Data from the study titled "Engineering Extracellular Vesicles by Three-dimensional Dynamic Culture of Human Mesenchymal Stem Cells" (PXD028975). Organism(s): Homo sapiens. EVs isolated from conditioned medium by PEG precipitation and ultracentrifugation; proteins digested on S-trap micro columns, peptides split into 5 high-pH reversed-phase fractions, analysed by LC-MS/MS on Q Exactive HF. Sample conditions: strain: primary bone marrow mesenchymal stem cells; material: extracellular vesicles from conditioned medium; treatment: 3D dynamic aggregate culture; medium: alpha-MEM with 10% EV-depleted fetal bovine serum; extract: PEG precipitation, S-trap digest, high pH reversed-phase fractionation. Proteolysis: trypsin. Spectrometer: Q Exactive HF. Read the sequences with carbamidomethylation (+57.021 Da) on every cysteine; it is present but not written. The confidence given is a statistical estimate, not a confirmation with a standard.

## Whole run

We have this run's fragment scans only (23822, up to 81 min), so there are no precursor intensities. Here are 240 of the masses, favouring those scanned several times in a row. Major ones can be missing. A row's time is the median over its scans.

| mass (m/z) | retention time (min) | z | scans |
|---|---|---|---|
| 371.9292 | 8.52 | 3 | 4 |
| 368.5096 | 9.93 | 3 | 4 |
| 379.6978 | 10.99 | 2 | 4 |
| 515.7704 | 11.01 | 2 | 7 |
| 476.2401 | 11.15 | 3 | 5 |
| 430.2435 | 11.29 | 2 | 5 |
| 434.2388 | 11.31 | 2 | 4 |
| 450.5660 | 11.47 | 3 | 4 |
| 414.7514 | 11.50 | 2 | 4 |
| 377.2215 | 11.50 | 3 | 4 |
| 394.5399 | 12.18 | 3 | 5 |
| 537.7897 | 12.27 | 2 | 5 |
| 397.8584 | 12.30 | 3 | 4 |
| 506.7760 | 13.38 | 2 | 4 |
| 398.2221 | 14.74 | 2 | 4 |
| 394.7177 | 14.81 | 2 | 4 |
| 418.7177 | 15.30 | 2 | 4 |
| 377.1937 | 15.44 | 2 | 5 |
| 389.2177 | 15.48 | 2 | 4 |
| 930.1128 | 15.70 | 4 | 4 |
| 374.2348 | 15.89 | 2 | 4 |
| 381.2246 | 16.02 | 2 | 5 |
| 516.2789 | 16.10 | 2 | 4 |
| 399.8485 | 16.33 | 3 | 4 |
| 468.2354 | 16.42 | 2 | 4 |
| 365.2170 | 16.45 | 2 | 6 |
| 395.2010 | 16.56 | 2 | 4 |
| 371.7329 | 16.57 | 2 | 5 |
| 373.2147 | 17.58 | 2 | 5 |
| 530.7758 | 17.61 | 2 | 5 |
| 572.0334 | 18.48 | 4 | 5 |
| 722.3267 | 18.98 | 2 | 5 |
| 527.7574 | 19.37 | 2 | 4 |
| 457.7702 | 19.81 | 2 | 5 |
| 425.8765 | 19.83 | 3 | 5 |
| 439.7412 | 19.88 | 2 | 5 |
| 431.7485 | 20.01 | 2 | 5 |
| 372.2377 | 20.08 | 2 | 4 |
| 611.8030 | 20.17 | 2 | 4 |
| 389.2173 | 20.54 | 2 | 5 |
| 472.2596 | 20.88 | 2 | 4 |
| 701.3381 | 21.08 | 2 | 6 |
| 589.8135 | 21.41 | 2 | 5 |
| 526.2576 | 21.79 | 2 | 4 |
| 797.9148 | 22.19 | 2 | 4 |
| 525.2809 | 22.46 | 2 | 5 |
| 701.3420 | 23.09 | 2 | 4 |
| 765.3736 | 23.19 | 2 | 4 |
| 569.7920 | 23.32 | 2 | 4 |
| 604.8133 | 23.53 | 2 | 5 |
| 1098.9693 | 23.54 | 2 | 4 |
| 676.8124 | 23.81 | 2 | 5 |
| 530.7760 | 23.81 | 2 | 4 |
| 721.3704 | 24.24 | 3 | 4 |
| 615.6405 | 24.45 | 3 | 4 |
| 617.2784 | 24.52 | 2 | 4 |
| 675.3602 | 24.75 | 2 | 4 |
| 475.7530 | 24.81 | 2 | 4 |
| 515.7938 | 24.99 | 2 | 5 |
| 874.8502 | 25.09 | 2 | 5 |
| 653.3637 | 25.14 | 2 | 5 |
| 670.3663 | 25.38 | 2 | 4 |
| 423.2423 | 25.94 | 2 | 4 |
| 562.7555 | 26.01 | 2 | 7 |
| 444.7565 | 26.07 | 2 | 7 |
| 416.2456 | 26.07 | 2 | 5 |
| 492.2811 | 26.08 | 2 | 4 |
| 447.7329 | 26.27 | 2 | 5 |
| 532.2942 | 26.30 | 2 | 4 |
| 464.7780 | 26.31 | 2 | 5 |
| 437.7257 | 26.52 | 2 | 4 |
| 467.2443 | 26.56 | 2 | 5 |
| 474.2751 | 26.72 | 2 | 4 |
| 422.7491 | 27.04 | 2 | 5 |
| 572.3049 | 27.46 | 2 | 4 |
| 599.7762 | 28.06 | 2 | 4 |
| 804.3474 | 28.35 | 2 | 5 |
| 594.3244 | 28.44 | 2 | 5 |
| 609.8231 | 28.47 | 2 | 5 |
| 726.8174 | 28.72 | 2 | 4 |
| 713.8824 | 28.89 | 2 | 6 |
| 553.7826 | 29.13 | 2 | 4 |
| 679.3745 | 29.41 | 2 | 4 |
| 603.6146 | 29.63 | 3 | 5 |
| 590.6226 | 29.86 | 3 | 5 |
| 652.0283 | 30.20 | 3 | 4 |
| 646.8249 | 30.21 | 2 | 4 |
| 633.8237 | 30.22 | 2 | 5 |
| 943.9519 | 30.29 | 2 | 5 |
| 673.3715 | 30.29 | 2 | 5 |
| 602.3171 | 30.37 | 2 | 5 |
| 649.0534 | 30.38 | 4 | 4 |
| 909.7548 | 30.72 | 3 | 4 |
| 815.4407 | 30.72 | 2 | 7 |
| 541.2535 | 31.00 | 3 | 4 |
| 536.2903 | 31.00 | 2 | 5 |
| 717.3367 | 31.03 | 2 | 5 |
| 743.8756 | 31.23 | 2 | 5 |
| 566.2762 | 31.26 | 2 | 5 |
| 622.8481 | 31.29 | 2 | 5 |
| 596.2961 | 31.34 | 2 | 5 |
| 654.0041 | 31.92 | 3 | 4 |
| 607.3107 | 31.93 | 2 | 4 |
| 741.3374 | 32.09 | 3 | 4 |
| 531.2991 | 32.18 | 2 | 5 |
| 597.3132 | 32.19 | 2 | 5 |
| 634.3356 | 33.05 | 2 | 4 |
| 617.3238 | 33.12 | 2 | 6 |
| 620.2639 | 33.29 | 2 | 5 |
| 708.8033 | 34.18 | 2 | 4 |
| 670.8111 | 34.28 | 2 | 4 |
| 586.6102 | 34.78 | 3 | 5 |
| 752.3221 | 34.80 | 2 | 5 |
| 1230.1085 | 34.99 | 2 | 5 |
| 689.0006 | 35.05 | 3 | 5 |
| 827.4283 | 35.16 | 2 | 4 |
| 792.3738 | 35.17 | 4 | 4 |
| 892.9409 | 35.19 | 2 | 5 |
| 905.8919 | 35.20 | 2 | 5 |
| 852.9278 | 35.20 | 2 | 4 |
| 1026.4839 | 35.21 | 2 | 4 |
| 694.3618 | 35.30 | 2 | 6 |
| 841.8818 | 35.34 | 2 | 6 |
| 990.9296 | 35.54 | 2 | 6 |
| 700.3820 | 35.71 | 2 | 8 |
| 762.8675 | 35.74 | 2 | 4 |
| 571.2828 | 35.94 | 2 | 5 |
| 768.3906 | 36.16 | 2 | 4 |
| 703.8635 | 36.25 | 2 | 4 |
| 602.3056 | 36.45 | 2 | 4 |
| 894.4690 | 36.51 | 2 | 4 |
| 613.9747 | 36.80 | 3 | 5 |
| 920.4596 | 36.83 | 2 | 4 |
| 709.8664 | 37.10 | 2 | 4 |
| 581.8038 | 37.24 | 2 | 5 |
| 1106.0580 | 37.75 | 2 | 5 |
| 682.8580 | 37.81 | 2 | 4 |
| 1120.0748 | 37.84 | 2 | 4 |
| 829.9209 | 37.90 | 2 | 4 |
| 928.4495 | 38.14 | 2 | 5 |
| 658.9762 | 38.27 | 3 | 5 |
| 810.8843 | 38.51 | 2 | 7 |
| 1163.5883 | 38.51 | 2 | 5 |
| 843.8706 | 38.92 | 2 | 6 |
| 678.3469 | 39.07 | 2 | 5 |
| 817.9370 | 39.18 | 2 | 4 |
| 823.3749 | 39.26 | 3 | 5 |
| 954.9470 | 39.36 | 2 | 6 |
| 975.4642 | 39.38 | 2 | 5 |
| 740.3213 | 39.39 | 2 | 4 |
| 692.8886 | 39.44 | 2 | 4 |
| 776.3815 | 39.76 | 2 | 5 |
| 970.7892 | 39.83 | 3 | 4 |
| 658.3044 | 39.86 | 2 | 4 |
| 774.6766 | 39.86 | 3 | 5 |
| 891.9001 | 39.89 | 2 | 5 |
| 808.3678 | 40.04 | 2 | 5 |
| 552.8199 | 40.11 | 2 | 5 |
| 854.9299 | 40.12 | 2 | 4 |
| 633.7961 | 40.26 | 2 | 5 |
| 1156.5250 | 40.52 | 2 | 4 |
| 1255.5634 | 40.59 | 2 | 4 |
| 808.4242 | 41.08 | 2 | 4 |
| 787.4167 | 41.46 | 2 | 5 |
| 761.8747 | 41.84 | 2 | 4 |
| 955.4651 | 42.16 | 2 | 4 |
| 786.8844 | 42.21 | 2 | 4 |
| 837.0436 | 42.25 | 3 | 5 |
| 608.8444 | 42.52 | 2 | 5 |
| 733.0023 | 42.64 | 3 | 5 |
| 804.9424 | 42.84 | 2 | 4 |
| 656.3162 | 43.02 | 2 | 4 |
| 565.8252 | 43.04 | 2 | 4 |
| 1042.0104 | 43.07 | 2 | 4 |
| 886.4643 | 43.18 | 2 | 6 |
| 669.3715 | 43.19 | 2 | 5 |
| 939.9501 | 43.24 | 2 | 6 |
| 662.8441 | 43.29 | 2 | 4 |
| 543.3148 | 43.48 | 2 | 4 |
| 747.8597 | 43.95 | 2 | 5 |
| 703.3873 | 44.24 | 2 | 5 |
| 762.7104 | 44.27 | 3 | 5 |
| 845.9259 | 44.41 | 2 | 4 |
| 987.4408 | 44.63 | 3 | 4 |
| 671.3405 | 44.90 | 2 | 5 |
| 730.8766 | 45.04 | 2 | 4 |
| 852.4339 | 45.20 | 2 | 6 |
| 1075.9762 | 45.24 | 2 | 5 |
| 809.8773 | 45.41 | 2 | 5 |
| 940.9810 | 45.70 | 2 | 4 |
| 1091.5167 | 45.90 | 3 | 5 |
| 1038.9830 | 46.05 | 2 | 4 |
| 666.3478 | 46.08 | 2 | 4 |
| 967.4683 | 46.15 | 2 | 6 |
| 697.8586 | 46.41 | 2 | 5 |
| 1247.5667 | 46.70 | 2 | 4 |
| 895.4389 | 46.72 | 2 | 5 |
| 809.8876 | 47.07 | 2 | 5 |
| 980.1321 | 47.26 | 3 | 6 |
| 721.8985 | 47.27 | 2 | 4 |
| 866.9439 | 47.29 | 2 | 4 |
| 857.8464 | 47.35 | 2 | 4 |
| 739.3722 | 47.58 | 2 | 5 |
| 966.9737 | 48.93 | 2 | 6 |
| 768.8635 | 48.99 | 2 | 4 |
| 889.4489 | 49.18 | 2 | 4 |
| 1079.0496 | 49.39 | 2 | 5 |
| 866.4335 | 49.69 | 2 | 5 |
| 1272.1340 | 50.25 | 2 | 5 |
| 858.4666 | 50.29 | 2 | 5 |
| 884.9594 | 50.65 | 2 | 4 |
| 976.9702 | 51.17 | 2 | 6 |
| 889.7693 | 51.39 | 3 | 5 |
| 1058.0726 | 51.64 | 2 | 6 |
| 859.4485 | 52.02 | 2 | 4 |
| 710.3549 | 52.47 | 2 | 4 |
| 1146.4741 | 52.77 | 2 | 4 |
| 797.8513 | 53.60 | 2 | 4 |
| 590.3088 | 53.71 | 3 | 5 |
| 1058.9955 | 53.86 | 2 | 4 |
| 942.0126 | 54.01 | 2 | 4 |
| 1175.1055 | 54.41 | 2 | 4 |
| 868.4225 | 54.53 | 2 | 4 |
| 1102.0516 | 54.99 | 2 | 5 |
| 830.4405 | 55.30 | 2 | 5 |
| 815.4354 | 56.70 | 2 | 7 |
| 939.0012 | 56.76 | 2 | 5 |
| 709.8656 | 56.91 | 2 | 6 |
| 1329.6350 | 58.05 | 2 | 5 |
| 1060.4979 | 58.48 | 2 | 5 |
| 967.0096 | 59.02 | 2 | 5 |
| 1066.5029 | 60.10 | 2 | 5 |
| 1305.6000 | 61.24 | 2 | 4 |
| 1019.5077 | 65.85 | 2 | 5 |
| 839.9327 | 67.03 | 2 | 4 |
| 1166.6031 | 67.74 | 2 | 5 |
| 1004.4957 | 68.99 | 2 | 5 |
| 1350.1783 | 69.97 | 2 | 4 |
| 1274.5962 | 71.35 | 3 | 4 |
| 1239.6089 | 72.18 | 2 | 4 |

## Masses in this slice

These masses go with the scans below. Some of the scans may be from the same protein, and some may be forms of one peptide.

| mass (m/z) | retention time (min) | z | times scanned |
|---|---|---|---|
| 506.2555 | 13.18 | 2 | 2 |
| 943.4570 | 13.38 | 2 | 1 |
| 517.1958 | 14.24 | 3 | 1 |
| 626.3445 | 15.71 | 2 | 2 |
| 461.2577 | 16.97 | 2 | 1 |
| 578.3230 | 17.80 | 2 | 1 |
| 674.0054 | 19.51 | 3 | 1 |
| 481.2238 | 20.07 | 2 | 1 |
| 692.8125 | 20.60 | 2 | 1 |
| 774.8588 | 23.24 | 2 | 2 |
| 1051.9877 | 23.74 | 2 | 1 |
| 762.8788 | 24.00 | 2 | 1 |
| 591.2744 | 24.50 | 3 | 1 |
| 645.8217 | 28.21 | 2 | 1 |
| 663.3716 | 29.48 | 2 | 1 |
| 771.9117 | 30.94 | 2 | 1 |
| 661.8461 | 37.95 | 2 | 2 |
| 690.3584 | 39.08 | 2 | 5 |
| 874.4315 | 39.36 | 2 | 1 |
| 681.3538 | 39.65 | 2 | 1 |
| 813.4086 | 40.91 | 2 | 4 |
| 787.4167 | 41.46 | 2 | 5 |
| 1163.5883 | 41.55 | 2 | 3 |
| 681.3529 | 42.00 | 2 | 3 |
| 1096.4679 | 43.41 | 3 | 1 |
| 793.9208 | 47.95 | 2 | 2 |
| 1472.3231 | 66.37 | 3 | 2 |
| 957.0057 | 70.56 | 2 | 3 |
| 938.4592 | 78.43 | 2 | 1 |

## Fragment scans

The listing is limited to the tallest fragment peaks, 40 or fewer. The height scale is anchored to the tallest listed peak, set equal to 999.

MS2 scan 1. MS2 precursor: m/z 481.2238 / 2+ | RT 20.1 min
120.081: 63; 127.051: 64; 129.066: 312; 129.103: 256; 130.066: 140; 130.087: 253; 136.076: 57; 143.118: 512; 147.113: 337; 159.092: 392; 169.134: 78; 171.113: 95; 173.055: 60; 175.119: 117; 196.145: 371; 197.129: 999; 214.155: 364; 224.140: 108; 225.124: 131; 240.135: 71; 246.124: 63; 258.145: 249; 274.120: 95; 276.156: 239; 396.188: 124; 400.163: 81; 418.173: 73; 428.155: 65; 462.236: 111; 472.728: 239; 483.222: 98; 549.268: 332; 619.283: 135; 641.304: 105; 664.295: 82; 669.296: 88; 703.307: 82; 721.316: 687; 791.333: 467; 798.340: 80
Fragment ions: 175.119 -> y1 +R, 619.283 -> y4 +EWE, 791.333 -> y6 +GD, 171.113 -> b2 +AV, 143.118 -> a2, 159.092 -> imm. W
What it could be:
* AVGDEWER | 0.30
* anything else | 0.70

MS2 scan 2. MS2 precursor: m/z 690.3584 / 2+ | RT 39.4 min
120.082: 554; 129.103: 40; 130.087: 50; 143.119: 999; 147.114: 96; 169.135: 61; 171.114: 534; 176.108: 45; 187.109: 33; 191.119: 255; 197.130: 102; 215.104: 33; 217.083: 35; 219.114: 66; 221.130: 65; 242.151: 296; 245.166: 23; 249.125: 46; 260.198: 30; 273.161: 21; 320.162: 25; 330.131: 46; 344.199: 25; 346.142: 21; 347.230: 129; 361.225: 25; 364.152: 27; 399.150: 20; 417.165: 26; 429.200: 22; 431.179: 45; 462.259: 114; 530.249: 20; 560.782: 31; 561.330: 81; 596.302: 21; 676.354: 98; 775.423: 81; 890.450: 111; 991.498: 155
Fragment ions: 147.114 -> y1 +K, 260.198 -> y2 +I, 347.230 -> y3 +S, 462.259 -> y4 +D, 561.330 -> y5 +V, 676.354 -> y6 +D, 775.423 -> y7 +V, 890.450 -> y8 +D, 991.498 -> y9 +T, 171.114 -> b2 +GL, 242.151 -> b3 +A, 129.103 -> y1-H2O, 130.087 -> y1-NH3, 560.782 -> y10-H2O^2+, 596.302 -> y11-H2O^2+, 143.119 -> a2, 187.109 -> DV-CO internal, 191.119 -> AF-CO internal, 215.104 -> DV internal, 217.083 -> TD internal, 219.114 -> AF internal, 221.130 -> FT-CO internal, 249.125 -> FT internal, 320.162 -> AFT internal, 330.131 -> DVD internal, 346.142 -> FTD-H2O internal, 364.152 -> FTD internal, 417.165 -> DVDS internal, 429.200 -> DVDV internal, 431.179 -> TDVD internal, 120.082 -> imm. F
What it could be:
* GLAFTDVDVDSIK | 0.99

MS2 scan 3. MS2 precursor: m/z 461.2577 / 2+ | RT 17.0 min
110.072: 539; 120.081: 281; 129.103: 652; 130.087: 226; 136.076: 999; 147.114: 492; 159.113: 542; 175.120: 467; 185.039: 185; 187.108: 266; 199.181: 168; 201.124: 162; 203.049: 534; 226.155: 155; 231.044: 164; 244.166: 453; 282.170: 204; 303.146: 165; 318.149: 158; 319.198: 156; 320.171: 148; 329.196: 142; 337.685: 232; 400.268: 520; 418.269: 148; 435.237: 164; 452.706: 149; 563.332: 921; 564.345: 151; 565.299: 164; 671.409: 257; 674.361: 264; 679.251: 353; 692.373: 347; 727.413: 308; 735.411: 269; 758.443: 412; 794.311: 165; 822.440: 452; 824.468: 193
Fragment ions: 147.114 -> y1 +K, 319.198 -> y3 +AT, 418.269 -> y4 +V, 565.299 -> y5 +M[Oxidation], 735.411 -> y7 +GL, 822.440 -> y8 +S, 187.108 -> b2 +VS, 674.361 -> b7, 129.103 -> y1-H2O, 130.087 -> y1-NH3, 201.124 -> y4-NH3^2+, 671.409 -> y7-CH4SO, 758.443 -> y8-CH4SO, 159.113 -> a2, 318.149 -> GLM[Oxidation] internal
What it could be:
* VSGLM[Oxidation]VATK | 0.99

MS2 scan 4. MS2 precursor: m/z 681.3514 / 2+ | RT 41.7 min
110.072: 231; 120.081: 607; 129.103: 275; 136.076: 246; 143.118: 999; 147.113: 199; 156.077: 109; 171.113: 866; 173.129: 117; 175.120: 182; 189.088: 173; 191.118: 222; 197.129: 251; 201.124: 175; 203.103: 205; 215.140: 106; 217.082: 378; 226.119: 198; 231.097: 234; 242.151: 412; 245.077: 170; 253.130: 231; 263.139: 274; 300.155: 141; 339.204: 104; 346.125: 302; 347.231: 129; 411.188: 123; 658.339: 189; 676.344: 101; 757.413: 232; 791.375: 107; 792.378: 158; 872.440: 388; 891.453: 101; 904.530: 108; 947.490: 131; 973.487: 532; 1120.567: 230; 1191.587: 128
Fragment ions: 147.113 -> y1 +K, 347.231 -> y3 +SI, 658.339 -> y6 +D[Dehydrated]VD, 757.413 -> y7 +V, 872.440 -> y8 +D, 973.487 -> y9 +T, 1120.567 -> y10 +F, 1191.587 -> y11 +A, 171.113 -> b2 +GL, 242.151 -> b3 +A, 129.103 -> y1-H2O, 143.118 -> a2, 173.129 -> SI-CO internal, 189.088 -> TD-CO internal, 201.124 -> SI internal, 217.082 -> TD internal, 411.188 -> DVD[Dehydrated]V internal, 120.081 -> imm. F
What it could be:
* GLAFTDVD[Dehydrated]VDSIK | 0.45
* GLAFTDVDVD[Dehydrated]SIK | 0.40
* anything else | 0.15
The peaks do not settle the modification site.

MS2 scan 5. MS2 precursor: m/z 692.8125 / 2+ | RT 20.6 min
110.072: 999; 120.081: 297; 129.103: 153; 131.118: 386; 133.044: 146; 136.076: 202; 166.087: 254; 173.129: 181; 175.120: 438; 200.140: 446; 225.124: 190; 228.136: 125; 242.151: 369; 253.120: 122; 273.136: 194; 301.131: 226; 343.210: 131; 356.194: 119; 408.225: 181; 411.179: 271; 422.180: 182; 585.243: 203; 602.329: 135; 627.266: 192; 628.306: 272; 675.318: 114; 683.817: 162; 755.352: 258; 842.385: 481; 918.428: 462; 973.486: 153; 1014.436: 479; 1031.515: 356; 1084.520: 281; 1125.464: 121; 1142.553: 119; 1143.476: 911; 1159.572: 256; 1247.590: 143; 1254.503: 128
Fragment ions: 175.120 -> y1 +R, 422.180 -> y3 +SC, 585.243 -> y4 +Y, 755.352 -> y6 +GL, 842.385 -> y7 +S, 1014.436 -> y9 +GD, 1143.476 -> y10 +E, 242.151 -> b2 +IQ, 1125.464 -> y10-H2O, 1254.503 -> y11-NH3, 627.266 -> y11-H2O^2+, 225.124 -> b2-NH3, 133.044 -> imm. C(cam), 136.076 -> imm. Y
What it could be:
* IQEGDSGLYSCR | 0.99

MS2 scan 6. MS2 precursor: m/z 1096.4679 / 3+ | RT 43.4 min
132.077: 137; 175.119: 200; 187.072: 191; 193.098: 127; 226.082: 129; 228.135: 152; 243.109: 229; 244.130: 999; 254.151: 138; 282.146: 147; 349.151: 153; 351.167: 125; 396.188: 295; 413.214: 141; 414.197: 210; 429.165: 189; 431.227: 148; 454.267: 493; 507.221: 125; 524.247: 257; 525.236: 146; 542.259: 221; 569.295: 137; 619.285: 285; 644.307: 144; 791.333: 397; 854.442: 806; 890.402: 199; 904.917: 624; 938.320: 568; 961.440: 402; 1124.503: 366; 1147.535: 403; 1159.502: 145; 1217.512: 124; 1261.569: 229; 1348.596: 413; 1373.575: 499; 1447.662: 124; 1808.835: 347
Fragment ions: 175.119 -> y1 +R, 619.285 -> y4 +EWE, 791.333 -> y6 +GD, 890.402 -> y7 +V, 961.440 -> y8 +A, 1124.503 -> y9 +Y, 1261.569 -> y10 +H, 1348.596 -> y11 +S, 1447.662 -> y12 +V, 1808.835 -> y15 +PYT, 904.917 -> y15^2+, 1159.502 -> y19^2+, 1373.575 -> y23^2+, 187.072 -> b2 +EG, 414.197 -> b4 +LN, 542.259 -> b5 +Q, 282.146 -> b3-H2O, 396.188 -> b4-H2O, 524.247 -> b5-H2O, 525.236 -> b5-NH3, 228.135 -> LN internal, 243.109 -> NQ internal, 413.214 -> GLNQ internal, 429.165 -> PTDD internal
What it could be:
* EGLNQPTDDSCFDPYTVSHYAVGDEWER | 0.99

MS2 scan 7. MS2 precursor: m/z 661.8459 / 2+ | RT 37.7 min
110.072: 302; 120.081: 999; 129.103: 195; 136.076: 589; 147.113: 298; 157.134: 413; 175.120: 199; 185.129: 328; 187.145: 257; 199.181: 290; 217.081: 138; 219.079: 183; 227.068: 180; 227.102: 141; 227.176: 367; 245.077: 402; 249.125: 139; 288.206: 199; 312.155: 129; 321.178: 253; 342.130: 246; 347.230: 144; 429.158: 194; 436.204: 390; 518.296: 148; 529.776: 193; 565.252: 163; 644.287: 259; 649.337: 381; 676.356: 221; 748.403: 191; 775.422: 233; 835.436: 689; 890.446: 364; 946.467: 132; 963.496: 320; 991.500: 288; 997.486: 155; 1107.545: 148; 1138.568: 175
Against scan 2, the neutral mass is about 57.02 Da lighter. The peaks in common include that scan's y1, y3, y6, y7, y8 and y9. Shifted by that mass: that scan's b3 to 185.129 (b2 here).
Fragment ions: 147.113 -> y1 +K, 347.230 -> y3 +SI, 676.356 -> y6 +DVD, 775.422 -> y7 +V, 890.446 -> y8 +D, 991.500 -> y9 +T, 1138.568 -> y10 +F, 185.129 -> b2 +LA, 129.103 -> y1-H2O, 157.134 -> a2, 120.081 -> imm. F
What it could be:
* LAFTDVDVDSIK | 0.99

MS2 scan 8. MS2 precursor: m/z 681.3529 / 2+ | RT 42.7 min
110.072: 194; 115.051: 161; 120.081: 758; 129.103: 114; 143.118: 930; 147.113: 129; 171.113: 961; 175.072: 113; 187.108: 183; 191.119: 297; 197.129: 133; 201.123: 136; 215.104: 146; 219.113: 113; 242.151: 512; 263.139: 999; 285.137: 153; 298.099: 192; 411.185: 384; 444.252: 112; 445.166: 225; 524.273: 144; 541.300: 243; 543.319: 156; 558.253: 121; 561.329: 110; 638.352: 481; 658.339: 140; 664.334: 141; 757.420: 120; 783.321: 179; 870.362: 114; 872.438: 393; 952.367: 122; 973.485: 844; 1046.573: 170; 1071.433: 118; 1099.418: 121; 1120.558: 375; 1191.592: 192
Against scan 2, this peptide measures about 18.01 Da lighter. Shared peaks include that scan's b2, b3 and y1. Shifted by that mass: that scan's y4 to 444.252, y5 to 543.319, y6 to 658.339, y7 to 757.420, y8 to 872.438.
Fragment ions: 147.113 -> y1 +K, 444.252 -> y4 +D[Dehydrated]SI, 543.319 -> y5 +V, 658.339 -> y6 +D, 757.420 -> y7 +V, 872.438 -> y8 +D, 973.485 -> y9 +T, 1120.558 -> y10 +F, 1191.592 -> y11 +A, 171.113 -> b2 +GL, 242.151 -> b3 +A, 129.103 -> y1-H2O, 143.118 -> a2, 187.108 -> DV-CO internal, 191.119 -> AF-CO internal, 201.123 -> SI internal, 215.104 -> DV internal, 219.113 -> AF internal, 411.185 -> VDVD[Dehydrated] internal, 120.081 -> imm. F
What it could be:
* GLAFTDVDVD[Dehydrated]SIK | 0.55
* GLAFTDVD[Dehydrated]VDSIK | 0.15
* GLAFTDVDVDS[Dehydrated]IK | 0.15
The peaks do not settle the modification site.

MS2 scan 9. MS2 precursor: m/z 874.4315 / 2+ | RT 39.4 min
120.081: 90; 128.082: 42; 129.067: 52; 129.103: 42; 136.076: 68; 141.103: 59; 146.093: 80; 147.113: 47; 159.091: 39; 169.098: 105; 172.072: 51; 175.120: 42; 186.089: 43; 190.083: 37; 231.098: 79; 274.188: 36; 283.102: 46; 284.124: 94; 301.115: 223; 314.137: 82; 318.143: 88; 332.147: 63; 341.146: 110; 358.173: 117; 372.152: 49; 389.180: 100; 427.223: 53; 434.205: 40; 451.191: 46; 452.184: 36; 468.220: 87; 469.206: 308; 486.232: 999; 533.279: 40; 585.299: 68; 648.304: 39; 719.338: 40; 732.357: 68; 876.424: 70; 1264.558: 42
Fragment ions: 318.143 -> y3 +NGQ, 389.180 -> y4 +A, 486.232 -> y5 +P, 585.299 -> y6 +V, 231.098 -> b2 +TE, 332.147 -> b3 +T, 129.067 -> y1-H2O, 186.089 -> y2-H2O, 301.115 -> y3-NH3, 372.152 -> y4-NH3, 469.206 -> y5-NH3, 314.137 -> b3-H2O, 427.223 -> b4-H2O, 732.357 -> b7-H2O, 141.103 -> PA-CO internal, 169.098 -> PA internal, 172.072 -> NG internal, 434.205 -> TGFQ internal, 120.081 -> imm. F
What it could be:
* TETITGFQVDAVPANGQ | 0.90

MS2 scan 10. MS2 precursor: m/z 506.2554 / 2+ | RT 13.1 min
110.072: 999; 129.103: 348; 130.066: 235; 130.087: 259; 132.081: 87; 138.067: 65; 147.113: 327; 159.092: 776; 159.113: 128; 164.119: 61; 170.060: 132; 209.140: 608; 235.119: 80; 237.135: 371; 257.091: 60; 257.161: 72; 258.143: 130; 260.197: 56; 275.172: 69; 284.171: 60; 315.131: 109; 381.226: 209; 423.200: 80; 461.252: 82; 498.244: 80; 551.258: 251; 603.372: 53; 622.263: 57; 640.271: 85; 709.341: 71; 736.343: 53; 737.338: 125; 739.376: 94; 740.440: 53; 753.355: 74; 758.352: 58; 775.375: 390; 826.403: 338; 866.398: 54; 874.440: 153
Fragment ions: 147.113 -> y1 +K, 275.172 -> y2 +Q, 461.252 -> y3 +W, 775.375 -> y6 +GEQ, 874.440 -> y7 +V, 237.135 -> b2 +HV, 423.200 -> b4 +GE, 551.258 -> b5 +Q, 737.338 -> b6 +W, 129.103 -> y1-H2O, 130.087 -> y1-NH3, 257.161 -> y2-H2O, 258.143 -> y2-NH3, 758.352 -> y6-NH3, 209.140 -> a2, 709.341 -> a6, 315.131 -> GEQ internal, 110.072 -> imm. H, 159.092 -> imm. W
What it could be:
* HVGEQWQK | 0.99

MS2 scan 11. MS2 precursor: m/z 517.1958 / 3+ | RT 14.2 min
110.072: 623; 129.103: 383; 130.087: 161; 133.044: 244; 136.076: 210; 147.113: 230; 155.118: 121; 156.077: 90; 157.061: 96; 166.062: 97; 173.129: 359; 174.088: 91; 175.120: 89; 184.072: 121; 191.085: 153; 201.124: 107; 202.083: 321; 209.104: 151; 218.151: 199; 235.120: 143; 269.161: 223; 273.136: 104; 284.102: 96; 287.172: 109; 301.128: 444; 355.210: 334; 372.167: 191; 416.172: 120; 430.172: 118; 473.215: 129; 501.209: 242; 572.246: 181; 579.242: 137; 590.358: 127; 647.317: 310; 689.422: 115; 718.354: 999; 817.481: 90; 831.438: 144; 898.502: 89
Fragment ions: 147.113 -> y1 +K, 416.172 -> y4 +D[Dehydrated]DG, 579.242 -> y5 +Y, 129.103 -> y1-H2O, 130.087 -> y1-NH3, 133.044 -> a1, 110.072 -> imm. H, 136.076 -> imm. Y
What it could be:
* CDPHEATCYD[Dehydrated]DGK | 0.20
* CDPHEATCYDD[Dehydrated]GK | 0.15
* anything else | 0.65
The peaks do not settle the modification site.

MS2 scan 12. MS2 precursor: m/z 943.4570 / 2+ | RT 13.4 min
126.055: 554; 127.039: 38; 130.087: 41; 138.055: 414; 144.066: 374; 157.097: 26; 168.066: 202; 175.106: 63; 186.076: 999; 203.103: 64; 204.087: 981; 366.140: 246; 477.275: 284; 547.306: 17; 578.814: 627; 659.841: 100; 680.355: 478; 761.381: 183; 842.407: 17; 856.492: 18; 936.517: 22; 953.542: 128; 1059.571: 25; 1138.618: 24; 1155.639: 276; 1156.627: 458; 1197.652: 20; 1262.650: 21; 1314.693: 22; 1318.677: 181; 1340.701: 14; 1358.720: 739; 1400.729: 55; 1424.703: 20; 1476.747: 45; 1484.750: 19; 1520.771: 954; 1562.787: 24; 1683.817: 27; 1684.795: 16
Fragment ions: no ion series assigned
What it could be: unidentified

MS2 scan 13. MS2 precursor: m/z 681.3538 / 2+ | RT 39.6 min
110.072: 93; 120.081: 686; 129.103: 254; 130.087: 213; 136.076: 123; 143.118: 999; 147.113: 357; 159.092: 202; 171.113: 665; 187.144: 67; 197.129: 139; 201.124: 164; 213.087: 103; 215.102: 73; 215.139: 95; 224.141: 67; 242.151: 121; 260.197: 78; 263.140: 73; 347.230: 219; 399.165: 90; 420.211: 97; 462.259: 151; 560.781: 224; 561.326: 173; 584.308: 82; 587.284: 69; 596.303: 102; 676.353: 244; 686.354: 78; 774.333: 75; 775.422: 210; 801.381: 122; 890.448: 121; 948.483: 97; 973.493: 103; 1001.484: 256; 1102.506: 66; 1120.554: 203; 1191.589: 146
Compared with scan 2, this peptide measures about 18.01 Da lighter. Recurring here: scan 2's y1, y2, y3, y4, y5, y6, y7 and y8. Moved by the same mass: that scan's y9 to 973.493.
Fragment ions: 147.113 -> y1 +K, 260.197 -> y2 +I, 347.230 -> y3 +S, 462.259 -> y4 +D, 561.326 -> y5 +V, 676.353 -> y6 +D, 775.422 -> y7 +V, 890.448 -> y8 +D, 973.493 -> y9 +T[Dehydrated], 1120.554 -> y10 +F, 560.781 -> y10^2+, 1191.589 -> y11 +A, 596.303 -> y11^2+, 171.113 -> b2 +GL, 242.151 -> b3 +A, 587.284 -> b6 +FT[Dehydrated]D, 686.354 -> b7 +V, 801.381 -> b8 +D, 1102.506 -> b11 +VDS, 129.103 -> y1-H2O, 130.087 -> y1-NH3, 224.141 -> b3-H2O, 143.118 -> a2, 201.124 -> SI internal, 215.102 -> DV internal, 120.081 -> imm. F
What it could be:
* GLAFT[Dehydrated]DVDVDSIK | 0.85
* anything else | 0.15

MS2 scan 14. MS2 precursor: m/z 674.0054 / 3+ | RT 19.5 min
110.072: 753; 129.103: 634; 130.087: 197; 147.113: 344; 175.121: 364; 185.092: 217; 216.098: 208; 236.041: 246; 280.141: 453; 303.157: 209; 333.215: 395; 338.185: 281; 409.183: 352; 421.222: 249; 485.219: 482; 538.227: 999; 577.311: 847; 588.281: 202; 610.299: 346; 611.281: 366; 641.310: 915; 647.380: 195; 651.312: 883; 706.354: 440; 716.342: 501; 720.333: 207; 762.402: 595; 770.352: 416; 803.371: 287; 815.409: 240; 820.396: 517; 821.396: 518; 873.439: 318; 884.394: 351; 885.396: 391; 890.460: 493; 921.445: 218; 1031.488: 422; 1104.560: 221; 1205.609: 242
Fragment ions: 147.113 -> y1 +K, 333.215 -> y3 +SV, 647.380 -> y6 +NSI, 762.402 -> y7 +D, 890.460 -> y8 +Q, 1104.560 -> y10 +DV, 1205.609 -> y11 +T, 588.281 -> b5, 716.342 -> b6 +Q, 815.409 -> b7 +V, 1031.488 -> b9 +TD, 129.103 -> y1-H2O, 130.087 -> y1-NH3, 873.439 -> y8-NH3
What it could be:
* KPSQM[Oxidation]QVTDVQDNSISVK | 0.70
* KP[Oxidation]SQMQVTDVQDNSISVK | 0.25
The peaks do not settle the modification site.

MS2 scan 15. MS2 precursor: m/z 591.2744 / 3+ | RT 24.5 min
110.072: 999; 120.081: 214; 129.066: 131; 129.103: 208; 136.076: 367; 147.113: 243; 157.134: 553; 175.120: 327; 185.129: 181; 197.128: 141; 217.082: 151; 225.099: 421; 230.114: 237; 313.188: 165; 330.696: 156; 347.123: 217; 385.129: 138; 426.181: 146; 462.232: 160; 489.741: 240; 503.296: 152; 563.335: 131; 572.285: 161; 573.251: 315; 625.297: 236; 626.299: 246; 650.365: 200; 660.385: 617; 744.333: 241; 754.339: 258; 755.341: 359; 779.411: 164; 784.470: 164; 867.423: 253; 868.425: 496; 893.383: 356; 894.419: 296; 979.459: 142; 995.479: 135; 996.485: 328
Fragment ions: 175.120 -> y1 +R, 563.335 -> y4 +LQF, 660.385 -> y5 +P, 330.696 -> y5^2+, 385.129 -> b3 +SCH, 110.072 -> imm. H, 120.081 -> imm. F
What it could be:
* SCHPVGTDEEPLQFR | 0.75
* anything else | 0.25

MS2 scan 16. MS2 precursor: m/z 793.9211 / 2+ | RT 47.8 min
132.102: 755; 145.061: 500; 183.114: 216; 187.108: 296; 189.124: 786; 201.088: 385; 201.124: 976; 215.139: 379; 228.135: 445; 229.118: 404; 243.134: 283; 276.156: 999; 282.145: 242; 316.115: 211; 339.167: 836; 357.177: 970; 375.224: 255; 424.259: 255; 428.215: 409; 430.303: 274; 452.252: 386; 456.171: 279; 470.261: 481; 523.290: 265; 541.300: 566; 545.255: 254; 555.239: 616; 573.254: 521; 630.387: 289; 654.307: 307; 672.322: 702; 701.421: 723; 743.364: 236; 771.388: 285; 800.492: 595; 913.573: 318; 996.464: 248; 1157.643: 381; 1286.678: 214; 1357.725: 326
Fragment ions: 132.102 -> y1 +L, 189.124 -> y2 +G, 276.156 -> y3 +S, 375.224 -> y4 +V, 243.134 -> b2 +EI, 357.177 -> b3 +N, 470.261 -> b4 +L, 541.300 -> b5 +A, 339.167 -> b3-H2O, 452.252 -> b4-H2O, 523.290 -> b5-H2O, 996.464 -> b10-H2O, 215.139 -> a2, 145.061 -> SG internal, 187.108 -> SV internal, 228.135 -> IN internal, 573.254 -> PDSSSV internal
What it could be:
* EINLAPDSSSVVVSGL | 0.99

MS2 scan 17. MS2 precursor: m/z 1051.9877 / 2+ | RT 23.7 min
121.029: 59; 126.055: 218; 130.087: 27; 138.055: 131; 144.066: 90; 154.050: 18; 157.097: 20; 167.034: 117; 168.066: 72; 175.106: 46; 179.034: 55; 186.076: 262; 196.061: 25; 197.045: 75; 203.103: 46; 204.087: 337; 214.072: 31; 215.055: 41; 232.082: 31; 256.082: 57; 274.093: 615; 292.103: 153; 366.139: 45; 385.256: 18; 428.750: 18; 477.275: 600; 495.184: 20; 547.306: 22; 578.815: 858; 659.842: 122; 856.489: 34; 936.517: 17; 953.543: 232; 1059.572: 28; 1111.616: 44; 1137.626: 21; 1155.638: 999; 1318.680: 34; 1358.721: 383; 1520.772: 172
Fragment ions: no ion series assigned
What it could be: no reliable match

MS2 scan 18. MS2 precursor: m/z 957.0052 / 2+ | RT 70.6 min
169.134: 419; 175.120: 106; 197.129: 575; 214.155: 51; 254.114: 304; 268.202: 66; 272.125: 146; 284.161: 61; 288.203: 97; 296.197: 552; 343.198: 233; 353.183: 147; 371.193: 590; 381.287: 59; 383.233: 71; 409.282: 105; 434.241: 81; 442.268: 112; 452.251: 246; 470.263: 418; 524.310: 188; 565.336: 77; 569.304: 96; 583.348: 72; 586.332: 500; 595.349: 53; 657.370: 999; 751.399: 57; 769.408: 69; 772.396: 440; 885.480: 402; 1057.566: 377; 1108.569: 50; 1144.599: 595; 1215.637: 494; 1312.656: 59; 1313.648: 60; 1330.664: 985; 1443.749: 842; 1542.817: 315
Fragment ions: 175.120 -> y1 +R, 288.203 -> y2 +L, 586.332 -> y5 +PSN, 657.370 -> y6 +A, 772.396 -> y7 +D, 885.480 -> y8 +I, 1057.566 -> y10 +TA, 1144.599 -> y11 +S, 1215.637 -> y12 +A, 1330.664 -> y13 +D, 1443.749 -> y14 +I, 1542.817 -> y15 +V, 272.125 -> b3 +SSP, 371.193 -> b4 +V, 470.263 -> b5 +V, 583.348 -> b6 +I, 769.408 -> b8 +DA, 569.304 -> y5-NH3, 1312.656 -> y13-H2O, 1313.648 -> y13-NH3, 254.114 -> b3-H2O, 353.183 -> b4-H2O, 452.251 -> b5-H2O, 565.336 -> b6-H2O, 751.399 -> b8-H2O, 343.198 -> a4, 442.268 -> a5, 169.134 -> PV-CO internal, 197.129 -> PV internal, 284.161 -> SPV internal, 296.197 -> PVV internal, 383.233 -> SPVV internal, 409.282 -> PVVI internal, 524.310 -> PVVID internal, 595.349 -> PVVIDA internal
What it could be:
* SSPVVIDASTAIDAPSNLR | 0.99

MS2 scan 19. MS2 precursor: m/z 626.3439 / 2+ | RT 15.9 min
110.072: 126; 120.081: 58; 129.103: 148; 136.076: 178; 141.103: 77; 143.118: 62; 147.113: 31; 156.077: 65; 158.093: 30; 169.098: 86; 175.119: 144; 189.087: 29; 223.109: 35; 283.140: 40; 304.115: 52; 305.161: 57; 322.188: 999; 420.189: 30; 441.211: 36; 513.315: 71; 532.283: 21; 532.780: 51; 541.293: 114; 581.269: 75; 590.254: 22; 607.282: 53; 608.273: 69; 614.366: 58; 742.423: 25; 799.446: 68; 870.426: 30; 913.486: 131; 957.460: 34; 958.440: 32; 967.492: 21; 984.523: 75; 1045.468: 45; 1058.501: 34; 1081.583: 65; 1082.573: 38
Fragment ions: 175.119 -> y1 +R, 513.315 -> y4 +PIQ, 614.366 -> y5 +T, 742.423 -> y6 +Q, 799.446 -> y7 +G, 913.486 -> y8 +N, 984.523 -> y9 +A, 1081.583 -> y10 +P, 541.293 -> y10^2+, 158.093 -> y1-NH3, 967.492 -> y9-NH3, 532.283 -> y10-H2O^2+, 532.780 -> y10-NH3^2+, 143.118 -> a2, 283.140 -> PAN internal
What it could be:
* AVPANGQTPIQR | 0.99

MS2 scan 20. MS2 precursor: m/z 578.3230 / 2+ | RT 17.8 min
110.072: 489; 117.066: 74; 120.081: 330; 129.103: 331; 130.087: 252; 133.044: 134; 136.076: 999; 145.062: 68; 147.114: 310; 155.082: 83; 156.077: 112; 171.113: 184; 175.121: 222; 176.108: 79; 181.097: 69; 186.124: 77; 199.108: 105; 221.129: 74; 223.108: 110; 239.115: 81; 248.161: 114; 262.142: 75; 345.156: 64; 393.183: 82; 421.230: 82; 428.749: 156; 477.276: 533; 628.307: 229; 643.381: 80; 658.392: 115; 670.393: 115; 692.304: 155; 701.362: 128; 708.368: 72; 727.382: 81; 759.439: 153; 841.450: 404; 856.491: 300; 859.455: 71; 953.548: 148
Fragment ions: 175.121 -> y1 +R, 658.392 -> y6, 759.439 -> y7 +T, 856.491 -> y8 +P, 428.749 -> y8^2+, 953.548 -> y9 +P, 477.276 -> y9^2+
What it could be:
* TTPPTTATPIR | 0.99

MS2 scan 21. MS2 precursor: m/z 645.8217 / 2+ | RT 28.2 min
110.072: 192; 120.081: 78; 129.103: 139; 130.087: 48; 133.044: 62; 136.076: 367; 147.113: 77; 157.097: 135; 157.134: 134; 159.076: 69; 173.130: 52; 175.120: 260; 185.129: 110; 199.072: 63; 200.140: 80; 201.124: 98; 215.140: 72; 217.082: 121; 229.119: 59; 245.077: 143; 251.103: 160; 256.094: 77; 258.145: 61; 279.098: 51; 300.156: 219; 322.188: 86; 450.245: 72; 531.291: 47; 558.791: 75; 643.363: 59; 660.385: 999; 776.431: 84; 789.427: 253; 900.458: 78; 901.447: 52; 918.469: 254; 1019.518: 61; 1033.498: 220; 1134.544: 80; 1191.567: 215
Fragment ions: 175.120 -> y1 +R, 322.188 -> y2 +F, 450.245 -> y3 +Q, 660.385 -> y5 +PL, 789.427 -> y6 +E, 918.469 -> y7 +E, 1033.498 -> y8 +D, 1134.544 -> y9 +T, 1191.567 -> y10 +G, 157.097 -> b2 +VG, 258.145 -> b3 +T, 643.363 -> y5-NH3, 900.458 -> y7-H2O, 901.447 -> y7-NH3, 129.103 -> a2, 159.076 -> GT internal, 199.072 -> TD-H2O internal, 217.082 -> TD internal, 245.077 -> DE internal, 120.081 -> imm. F
What it could be:
* VGTDEEPLQFR | 0.99

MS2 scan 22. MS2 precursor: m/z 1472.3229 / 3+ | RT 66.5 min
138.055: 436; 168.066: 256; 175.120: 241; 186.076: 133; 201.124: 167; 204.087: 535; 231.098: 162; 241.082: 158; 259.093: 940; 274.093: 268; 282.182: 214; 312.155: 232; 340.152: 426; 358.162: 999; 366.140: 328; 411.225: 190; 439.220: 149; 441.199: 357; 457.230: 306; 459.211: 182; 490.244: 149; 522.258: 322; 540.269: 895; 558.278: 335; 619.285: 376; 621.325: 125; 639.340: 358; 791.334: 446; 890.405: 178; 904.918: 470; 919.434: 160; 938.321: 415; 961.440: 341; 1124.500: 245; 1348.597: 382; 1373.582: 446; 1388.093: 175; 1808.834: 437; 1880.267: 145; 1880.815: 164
Relative to scan 6, the neutral mass is about 1127.56 Da heavier. Recurring here: that scan's y6, y7, y8, y9, y11, y15, y15^2+ and y23^2+.
Fragment ions: 175.120 -> y1 +R, 490.244 -> y3 +WE, 619.285 -> y4 +E, 791.334 -> y6 +GD, 890.405 -> y7 +V, 961.440 -> y8 +A, 1124.500 -> y9 +Y, 1348.597 -> y11 +SH, 1808.834 -> y15, 904.918 -> y15^2+, 1373.582 -> y23^2+, 259.093 -> b2 +EE, 358.162 -> b3 +V, 457.230 -> b4 +V, 558.278 -> b5 +T, 241.082 -> b2-H2O, 340.152 -> b3-H2O, 439.220 -> b4-H2O, 540.269 -> b5-H2O, 639.340 -> b6-H2O, 231.098 -> a2, 201.124 -> VT internal
What it could be:
* EEVVTVGNSVNEGLNQPTDDSCFDPYTVSHYAVGDEWER | 0.90

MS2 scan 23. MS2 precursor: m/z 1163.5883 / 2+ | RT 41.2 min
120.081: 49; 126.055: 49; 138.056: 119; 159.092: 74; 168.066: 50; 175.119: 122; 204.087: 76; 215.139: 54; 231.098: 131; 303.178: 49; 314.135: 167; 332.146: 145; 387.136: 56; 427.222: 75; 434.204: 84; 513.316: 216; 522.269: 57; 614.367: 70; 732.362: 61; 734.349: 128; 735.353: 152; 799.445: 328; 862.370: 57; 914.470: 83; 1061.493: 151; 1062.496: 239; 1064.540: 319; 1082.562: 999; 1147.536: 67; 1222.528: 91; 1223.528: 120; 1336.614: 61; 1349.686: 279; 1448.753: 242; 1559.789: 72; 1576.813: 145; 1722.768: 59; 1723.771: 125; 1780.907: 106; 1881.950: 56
Compared with scan 19, this peptide measures about 1074.49 Da heavier. Recurring here: that scan's y1, y4, y5 and y7.
Fragment ions: 175.119 -> y1 +R, 303.178 -> y2 +Q, 513.316 -> y4 +PI, 614.367 -> y5 +T, 799.445 -> y7 +GQ, 1349.686 -> y13, 1448.753 -> y14 +V, 1576.813 -> y15 +Q, 1780.907 -> y17 +GF, 1881.950 -> y18 +T, 231.098 -> b2 +TE, 332.146 -> b3 +T, 1559.789 -> y15-NH3, 314.135 -> b3-H2O, 427.222 -> b4-H2O, 732.362 -> b7-H2O, 215.139 -> TI internal, 434.204 -> TGFQ internal, 120.081 -> imm. F
What it could be:
* TETITGFQVDAVPAN[Ammonia-loss]GQTPIQR | 0.70
* anything else | 0.30

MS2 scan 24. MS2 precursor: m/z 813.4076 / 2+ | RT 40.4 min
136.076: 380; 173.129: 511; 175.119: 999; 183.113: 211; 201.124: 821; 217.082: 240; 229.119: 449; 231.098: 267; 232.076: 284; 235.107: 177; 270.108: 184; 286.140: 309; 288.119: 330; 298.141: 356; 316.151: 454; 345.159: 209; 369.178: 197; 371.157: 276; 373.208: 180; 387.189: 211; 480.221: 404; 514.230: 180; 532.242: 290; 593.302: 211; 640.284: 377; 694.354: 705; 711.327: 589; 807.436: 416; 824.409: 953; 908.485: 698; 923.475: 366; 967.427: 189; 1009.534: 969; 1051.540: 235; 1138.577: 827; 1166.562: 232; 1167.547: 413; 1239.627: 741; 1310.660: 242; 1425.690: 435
Fragment ions: 175.119 -> y1 +R, 480.221 -> y3 +SW[Dioxidation], 593.302 -> y4 +I, 694.354 -> y5 +T, 807.436 -> y6 +I, 908.485 -> y7 +T, 1009.534 -> y8 +T, 1138.577 -> y9 +E, 1239.627 -> y10 +T, 1310.660 -> y11 +A, 1425.690 -> y12 +D, 201.124 -> b2 +VT, 316.151 -> b3 +D, 387.189 -> b4 +A, 183.113 -> b2-H2O, 298.141 -> b3-H2O, 369.178 -> b4-H2O, 173.129 -> a2, 217.082 -> TD internal, 231.098 -> TE internal, 270.108 -> TDA-H2O internal, 288.119 -> TDA internal
What it could be:
* VTDATETTITISW[Dioxidation]R | 0.90

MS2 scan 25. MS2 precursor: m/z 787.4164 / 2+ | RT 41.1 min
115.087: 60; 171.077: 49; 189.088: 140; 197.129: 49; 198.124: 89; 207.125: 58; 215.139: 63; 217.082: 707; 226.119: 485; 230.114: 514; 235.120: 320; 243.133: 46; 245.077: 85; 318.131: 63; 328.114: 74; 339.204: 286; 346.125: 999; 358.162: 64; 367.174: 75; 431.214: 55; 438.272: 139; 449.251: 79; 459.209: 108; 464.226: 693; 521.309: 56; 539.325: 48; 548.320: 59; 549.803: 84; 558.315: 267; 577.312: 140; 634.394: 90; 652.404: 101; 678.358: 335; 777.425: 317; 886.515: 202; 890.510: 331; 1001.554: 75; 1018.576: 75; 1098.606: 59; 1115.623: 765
Fragment ions: 230.114 -> y2 +PN, 367.174 -> y3 +H, 464.226 -> y4 +P, 577.312 -> y5 +L, 678.358 -> y6 +T, 777.425 -> y7 +V, 890.510 -> y8 +L, 1018.576 -> y9 +Q, 1115.623 -> y10 +P, 558.315 -> y10^2+, 217.082 -> b2 +TD, 346.125 -> b3 +E, 459.209 -> b4 +L, 1098.606 -> y10-NH3, 549.803 -> y10-NH3^2+, 328.114 -> b3-H2O, 189.088 -> a2, 318.131 -> a3, 431.214 -> a4, 197.129 -> TL-H2O internal, 198.124 -> PQ-CO internal, 207.125 -> PH-CO internal, 215.139 -> TL internal, 226.119 -> PQ internal, 235.120 -> PH internal, 243.133 -> EL internal, 245.077 -> DE internal, 339.204 -> LPQ internal, 358.162 -> DEL internal, 438.272 -> PQLV internal, 449.251 -> TLPH internal, 652.404 -> PQLVTL internal
What it could be:
* TDELPQLVTLPHPN | 0.99

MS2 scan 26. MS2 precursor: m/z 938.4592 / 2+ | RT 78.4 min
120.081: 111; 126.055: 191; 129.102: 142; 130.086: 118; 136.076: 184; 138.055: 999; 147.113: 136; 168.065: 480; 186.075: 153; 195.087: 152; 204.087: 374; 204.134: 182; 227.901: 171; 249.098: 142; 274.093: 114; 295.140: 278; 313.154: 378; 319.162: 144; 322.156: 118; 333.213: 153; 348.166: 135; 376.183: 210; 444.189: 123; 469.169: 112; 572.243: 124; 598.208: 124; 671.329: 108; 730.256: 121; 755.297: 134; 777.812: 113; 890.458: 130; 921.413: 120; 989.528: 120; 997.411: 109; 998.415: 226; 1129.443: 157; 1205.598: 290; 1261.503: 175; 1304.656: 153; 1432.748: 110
Fragment ions: 147.113 -> y1 +K, 333.213 -> y3 +SV, 890.458 -> y8, 989.528 -> y9 +V, 1205.598 -> y11 +TD, 1304.656 -> y12 +V, 1432.748 -> y13 +Q, 313.154 -> b3 +PSQ, 444.189 -> b4 +M, 572.243 -> b5 +Q, 671.329 -> b6 +V, 129.102 -> y1-H2O, 130.086 -> y1-NH3, 295.140 -> b3-H2O
What it could be:
* PSQMQVTDVQDNSISVK | 0.99

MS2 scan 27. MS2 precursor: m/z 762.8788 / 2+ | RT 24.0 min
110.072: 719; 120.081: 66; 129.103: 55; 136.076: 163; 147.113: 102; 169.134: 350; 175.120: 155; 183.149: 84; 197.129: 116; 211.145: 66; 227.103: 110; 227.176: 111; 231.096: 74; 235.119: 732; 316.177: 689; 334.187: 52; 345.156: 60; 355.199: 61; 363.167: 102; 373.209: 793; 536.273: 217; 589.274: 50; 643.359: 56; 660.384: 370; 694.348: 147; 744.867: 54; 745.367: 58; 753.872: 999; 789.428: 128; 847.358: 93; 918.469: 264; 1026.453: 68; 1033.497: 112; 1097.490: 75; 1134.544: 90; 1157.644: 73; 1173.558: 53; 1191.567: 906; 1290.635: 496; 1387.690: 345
Relative to scan 21, this peptide measures about 234.11 Da heavier. Shared peaks include that scan's y1, y5, y6, y7, y8, y9 and y10.
Fragment ions: 175.120 -> y1 +R, 660.384 -> y5, 789.428 -> y6 +E, 918.469 -> y7 +E, 1033.497 -> y8 +D, 1134.544 -> y9 +T, 1191.567 -> y10 +G, 1290.635 -> y11 +V, 1387.690 -> y12 +P, 694.348 -> y12^2+, 235.119 -> b2 +HP, 334.187 -> b3 +V, 643.359 -> y5-NH3, 1173.558 -> y10-H2O, 316.177 -> b3-H2O, 589.274 -> b6-H2O, 847.358 -> b8-H2O, 753.872 -> parent-H2O^2+, 169.134 -> PV-CO internal, 183.149 -> PL-CO internal, 197.129 -> PV internal, 211.145 -> PL internal, 227.103 -> EP internal, 355.199 -> PVGT internal, 110.072 -> imm. H, 120.081 -> imm. F
What it could be:
* HPVGTDEEPLQFR | 0.99

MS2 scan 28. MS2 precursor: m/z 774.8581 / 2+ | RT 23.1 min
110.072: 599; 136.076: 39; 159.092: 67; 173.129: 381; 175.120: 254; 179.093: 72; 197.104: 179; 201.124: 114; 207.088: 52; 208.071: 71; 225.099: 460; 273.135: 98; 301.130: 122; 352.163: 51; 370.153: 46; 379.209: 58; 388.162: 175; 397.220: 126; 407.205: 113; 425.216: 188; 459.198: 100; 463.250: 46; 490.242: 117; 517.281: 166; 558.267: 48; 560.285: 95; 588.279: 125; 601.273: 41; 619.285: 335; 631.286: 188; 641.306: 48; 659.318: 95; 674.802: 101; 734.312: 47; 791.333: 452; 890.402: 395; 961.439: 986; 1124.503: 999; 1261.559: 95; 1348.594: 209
Relative to scan 6, the neutral mass is about 1738.68 Da lighter. The peaks in common include scan 6's y1, y4, y6, y7, y8, y9, y10 and y11.
Fragment ions: 175.120 -> y1 +R, 490.242 -> y3 +WE, 619.285 -> y4 +E, 734.312 -> y5 +D, 791.333 -> y6 +G, 890.402 -> y7 +V, 961.439 -> y8 +A, 1124.503 -> y9 +Y, 1261.559 -> y10 +H, 631.286 -> y10^2+, 1348.594 -> y11 +S, 674.802 -> y11^2+, 201.124 -> b2 +TV, 425.216 -> b4 +SH, 588.279 -> b5 +Y, 659.318 -> b6 +A, 601.273 -> y4-H2O, 407.205 -> b4-H2O, 641.306 -> b6-H2O, 173.129 -> a2, 397.220 -> a4, 560.285 -> a5, 197.104 -> SH-CO internal, 207.088 -> SH-H2O internal, 225.099 -> SH internal, 273.135 -> HY-CO internal, 301.130 -> HY internal, 370.153 -> SHY-H2O internal, 388.162 -> SHY internal, 459.198 -> SHYA internal, 110.072 -> imm. H, 136.076 -> imm. Y, 159.092 -> imm. W
What it could be:
* TVSHYAVGDEWER | 0.99

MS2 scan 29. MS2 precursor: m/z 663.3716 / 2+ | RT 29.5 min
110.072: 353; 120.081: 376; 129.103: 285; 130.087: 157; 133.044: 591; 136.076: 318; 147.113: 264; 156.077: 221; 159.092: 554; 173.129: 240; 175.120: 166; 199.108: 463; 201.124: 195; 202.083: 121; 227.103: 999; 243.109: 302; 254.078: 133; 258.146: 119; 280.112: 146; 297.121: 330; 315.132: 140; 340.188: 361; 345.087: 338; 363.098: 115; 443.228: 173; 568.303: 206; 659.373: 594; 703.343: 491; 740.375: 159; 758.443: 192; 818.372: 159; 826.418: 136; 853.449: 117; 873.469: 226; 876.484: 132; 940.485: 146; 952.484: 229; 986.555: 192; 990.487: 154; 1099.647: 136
Fragment ions: 147.113 -> y1 +K, 659.373 -> y6, 758.443 -> y7 +V, 873.469 -> y8 +D, 986.555 -> y9 +L, 1099.647 -> y10 +I, 227.103 -> b2 +PE, 340.188 -> b3 +I, 568.303 -> b5 +LD, 129.103 -> y1-H2O, 130.087 -> y1-NH3, 258.146 -> y2-NH3, 199.108 -> a2
What it could be:
* PEILDVPSTVQK | 0.99

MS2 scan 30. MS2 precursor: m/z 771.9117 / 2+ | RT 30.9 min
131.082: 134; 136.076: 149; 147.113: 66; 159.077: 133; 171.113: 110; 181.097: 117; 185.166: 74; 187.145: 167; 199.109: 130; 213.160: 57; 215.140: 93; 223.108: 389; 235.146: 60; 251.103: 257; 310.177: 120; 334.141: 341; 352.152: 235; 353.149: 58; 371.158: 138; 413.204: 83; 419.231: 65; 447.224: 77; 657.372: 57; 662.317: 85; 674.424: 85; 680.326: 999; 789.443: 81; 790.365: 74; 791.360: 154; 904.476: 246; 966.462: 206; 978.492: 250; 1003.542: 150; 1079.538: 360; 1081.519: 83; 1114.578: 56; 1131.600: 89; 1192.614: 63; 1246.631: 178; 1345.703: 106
Fragment ions: 657.372 -> y6, 213.160 -> b2 +VI, 310.177 -> b3-H2O, 185.166 -> a2
What it could be:
* VIDASTAIDAPSNLR | 0.50
* anything else | 0.50

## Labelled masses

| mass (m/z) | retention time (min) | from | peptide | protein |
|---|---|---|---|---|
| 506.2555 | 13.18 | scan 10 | HVGEQWQK | FN1 |
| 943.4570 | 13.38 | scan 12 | unknown | - |
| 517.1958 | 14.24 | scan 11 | CDPHEATCYD[Dehydrated]DGK (only a guess) | FN1, if the peptide is right |
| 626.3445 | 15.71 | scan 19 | AVPANGQTPIQR | FN1 |
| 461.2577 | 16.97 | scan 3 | VSGLM[Oxidation]VATK | FN1 |
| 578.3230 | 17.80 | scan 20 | TTPPTTATPIR | FN1 |
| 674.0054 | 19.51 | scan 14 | KPSQM[Oxidation]QVTDVQDNSISVK (site uncertain) | FN1 |
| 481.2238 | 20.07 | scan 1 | AVGDEWER (only a guess) | FN1, if the peptide is right |
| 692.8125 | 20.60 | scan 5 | IQEGDSGLYSCR | HMCN2 |
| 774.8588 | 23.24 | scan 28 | TVSHYAVGDEWER | FN1 |
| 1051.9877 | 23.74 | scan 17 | unknown | - |
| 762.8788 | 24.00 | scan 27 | HPVGTDEEPLQFR | FN1 |
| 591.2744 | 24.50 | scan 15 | SCHPVGTDEEPLQFR (uncertain) | FN1, if the peptide is right |
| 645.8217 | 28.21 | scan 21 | VGTDEEPLQFR | FN1 |
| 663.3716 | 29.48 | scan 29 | PEILDVPSTVQK | FN1 |
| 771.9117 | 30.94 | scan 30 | VIDASTAIDAPSNLR (uncertain) | FN1, if the peptide is right |
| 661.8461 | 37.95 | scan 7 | LAFTDVDVDSIK | FN1 |
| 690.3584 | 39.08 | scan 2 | GLAFTDVDVDSIK | FN1 |
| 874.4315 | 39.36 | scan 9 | TETITGFQVDAVPANGQ | FN1 |
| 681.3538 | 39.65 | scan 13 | GLAFT[Dehydrated]DVDVDSIK | FN1 |
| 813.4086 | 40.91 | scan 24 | VTDATETTITISW[Dioxidation]R | FN1 |
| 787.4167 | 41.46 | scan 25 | TDELPQLVTLPHPN | FN1 |
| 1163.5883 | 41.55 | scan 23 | TETITGFQVDAVPAN[Ammonia-loss]GQTPIQR (uncertain) | FN1, if the peptide is right |
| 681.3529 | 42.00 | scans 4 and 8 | GLAFTDVDVD[Dehydrated]SIK (site uncertain) | FN1 |
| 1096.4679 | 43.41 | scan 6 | EGLNQPTDDSCFDPYTVSHYAVGDEWER | FN1 |
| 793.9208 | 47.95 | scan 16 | EINLAPDSSSVVVSGL | FN1 |
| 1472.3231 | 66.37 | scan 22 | EEVVTVGNSVNEGLNQPTDDSCFDPYTVSHYAVGDEWER | FN1 |
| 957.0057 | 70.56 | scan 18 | SSPVVIDASTAIDAPSNLR | FN1 |
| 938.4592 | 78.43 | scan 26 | PSQMQVTDVQDNSISVK | FN1 |

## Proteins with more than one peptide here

- Scans 2, 3, 4, 6, 7, 8, 9, 10, 13, 14, 16, 18, 19, 20, 21, 22, 24, 25, 26, 27, 28 and 29: 19 peptides of Fibronectin (FN1, P02751). These scans cover residues 1635-1652, 1728-1740, 1858-1878, 1913-1926, 1929-1950, 1983-2001, 2082-2095, 2099-2110, 2151-2161, 2228-2240, 2276-2314 and 2394-2401 of its 2477 residues. Scans 1, 11, 15, 23 and 30 may belong here too.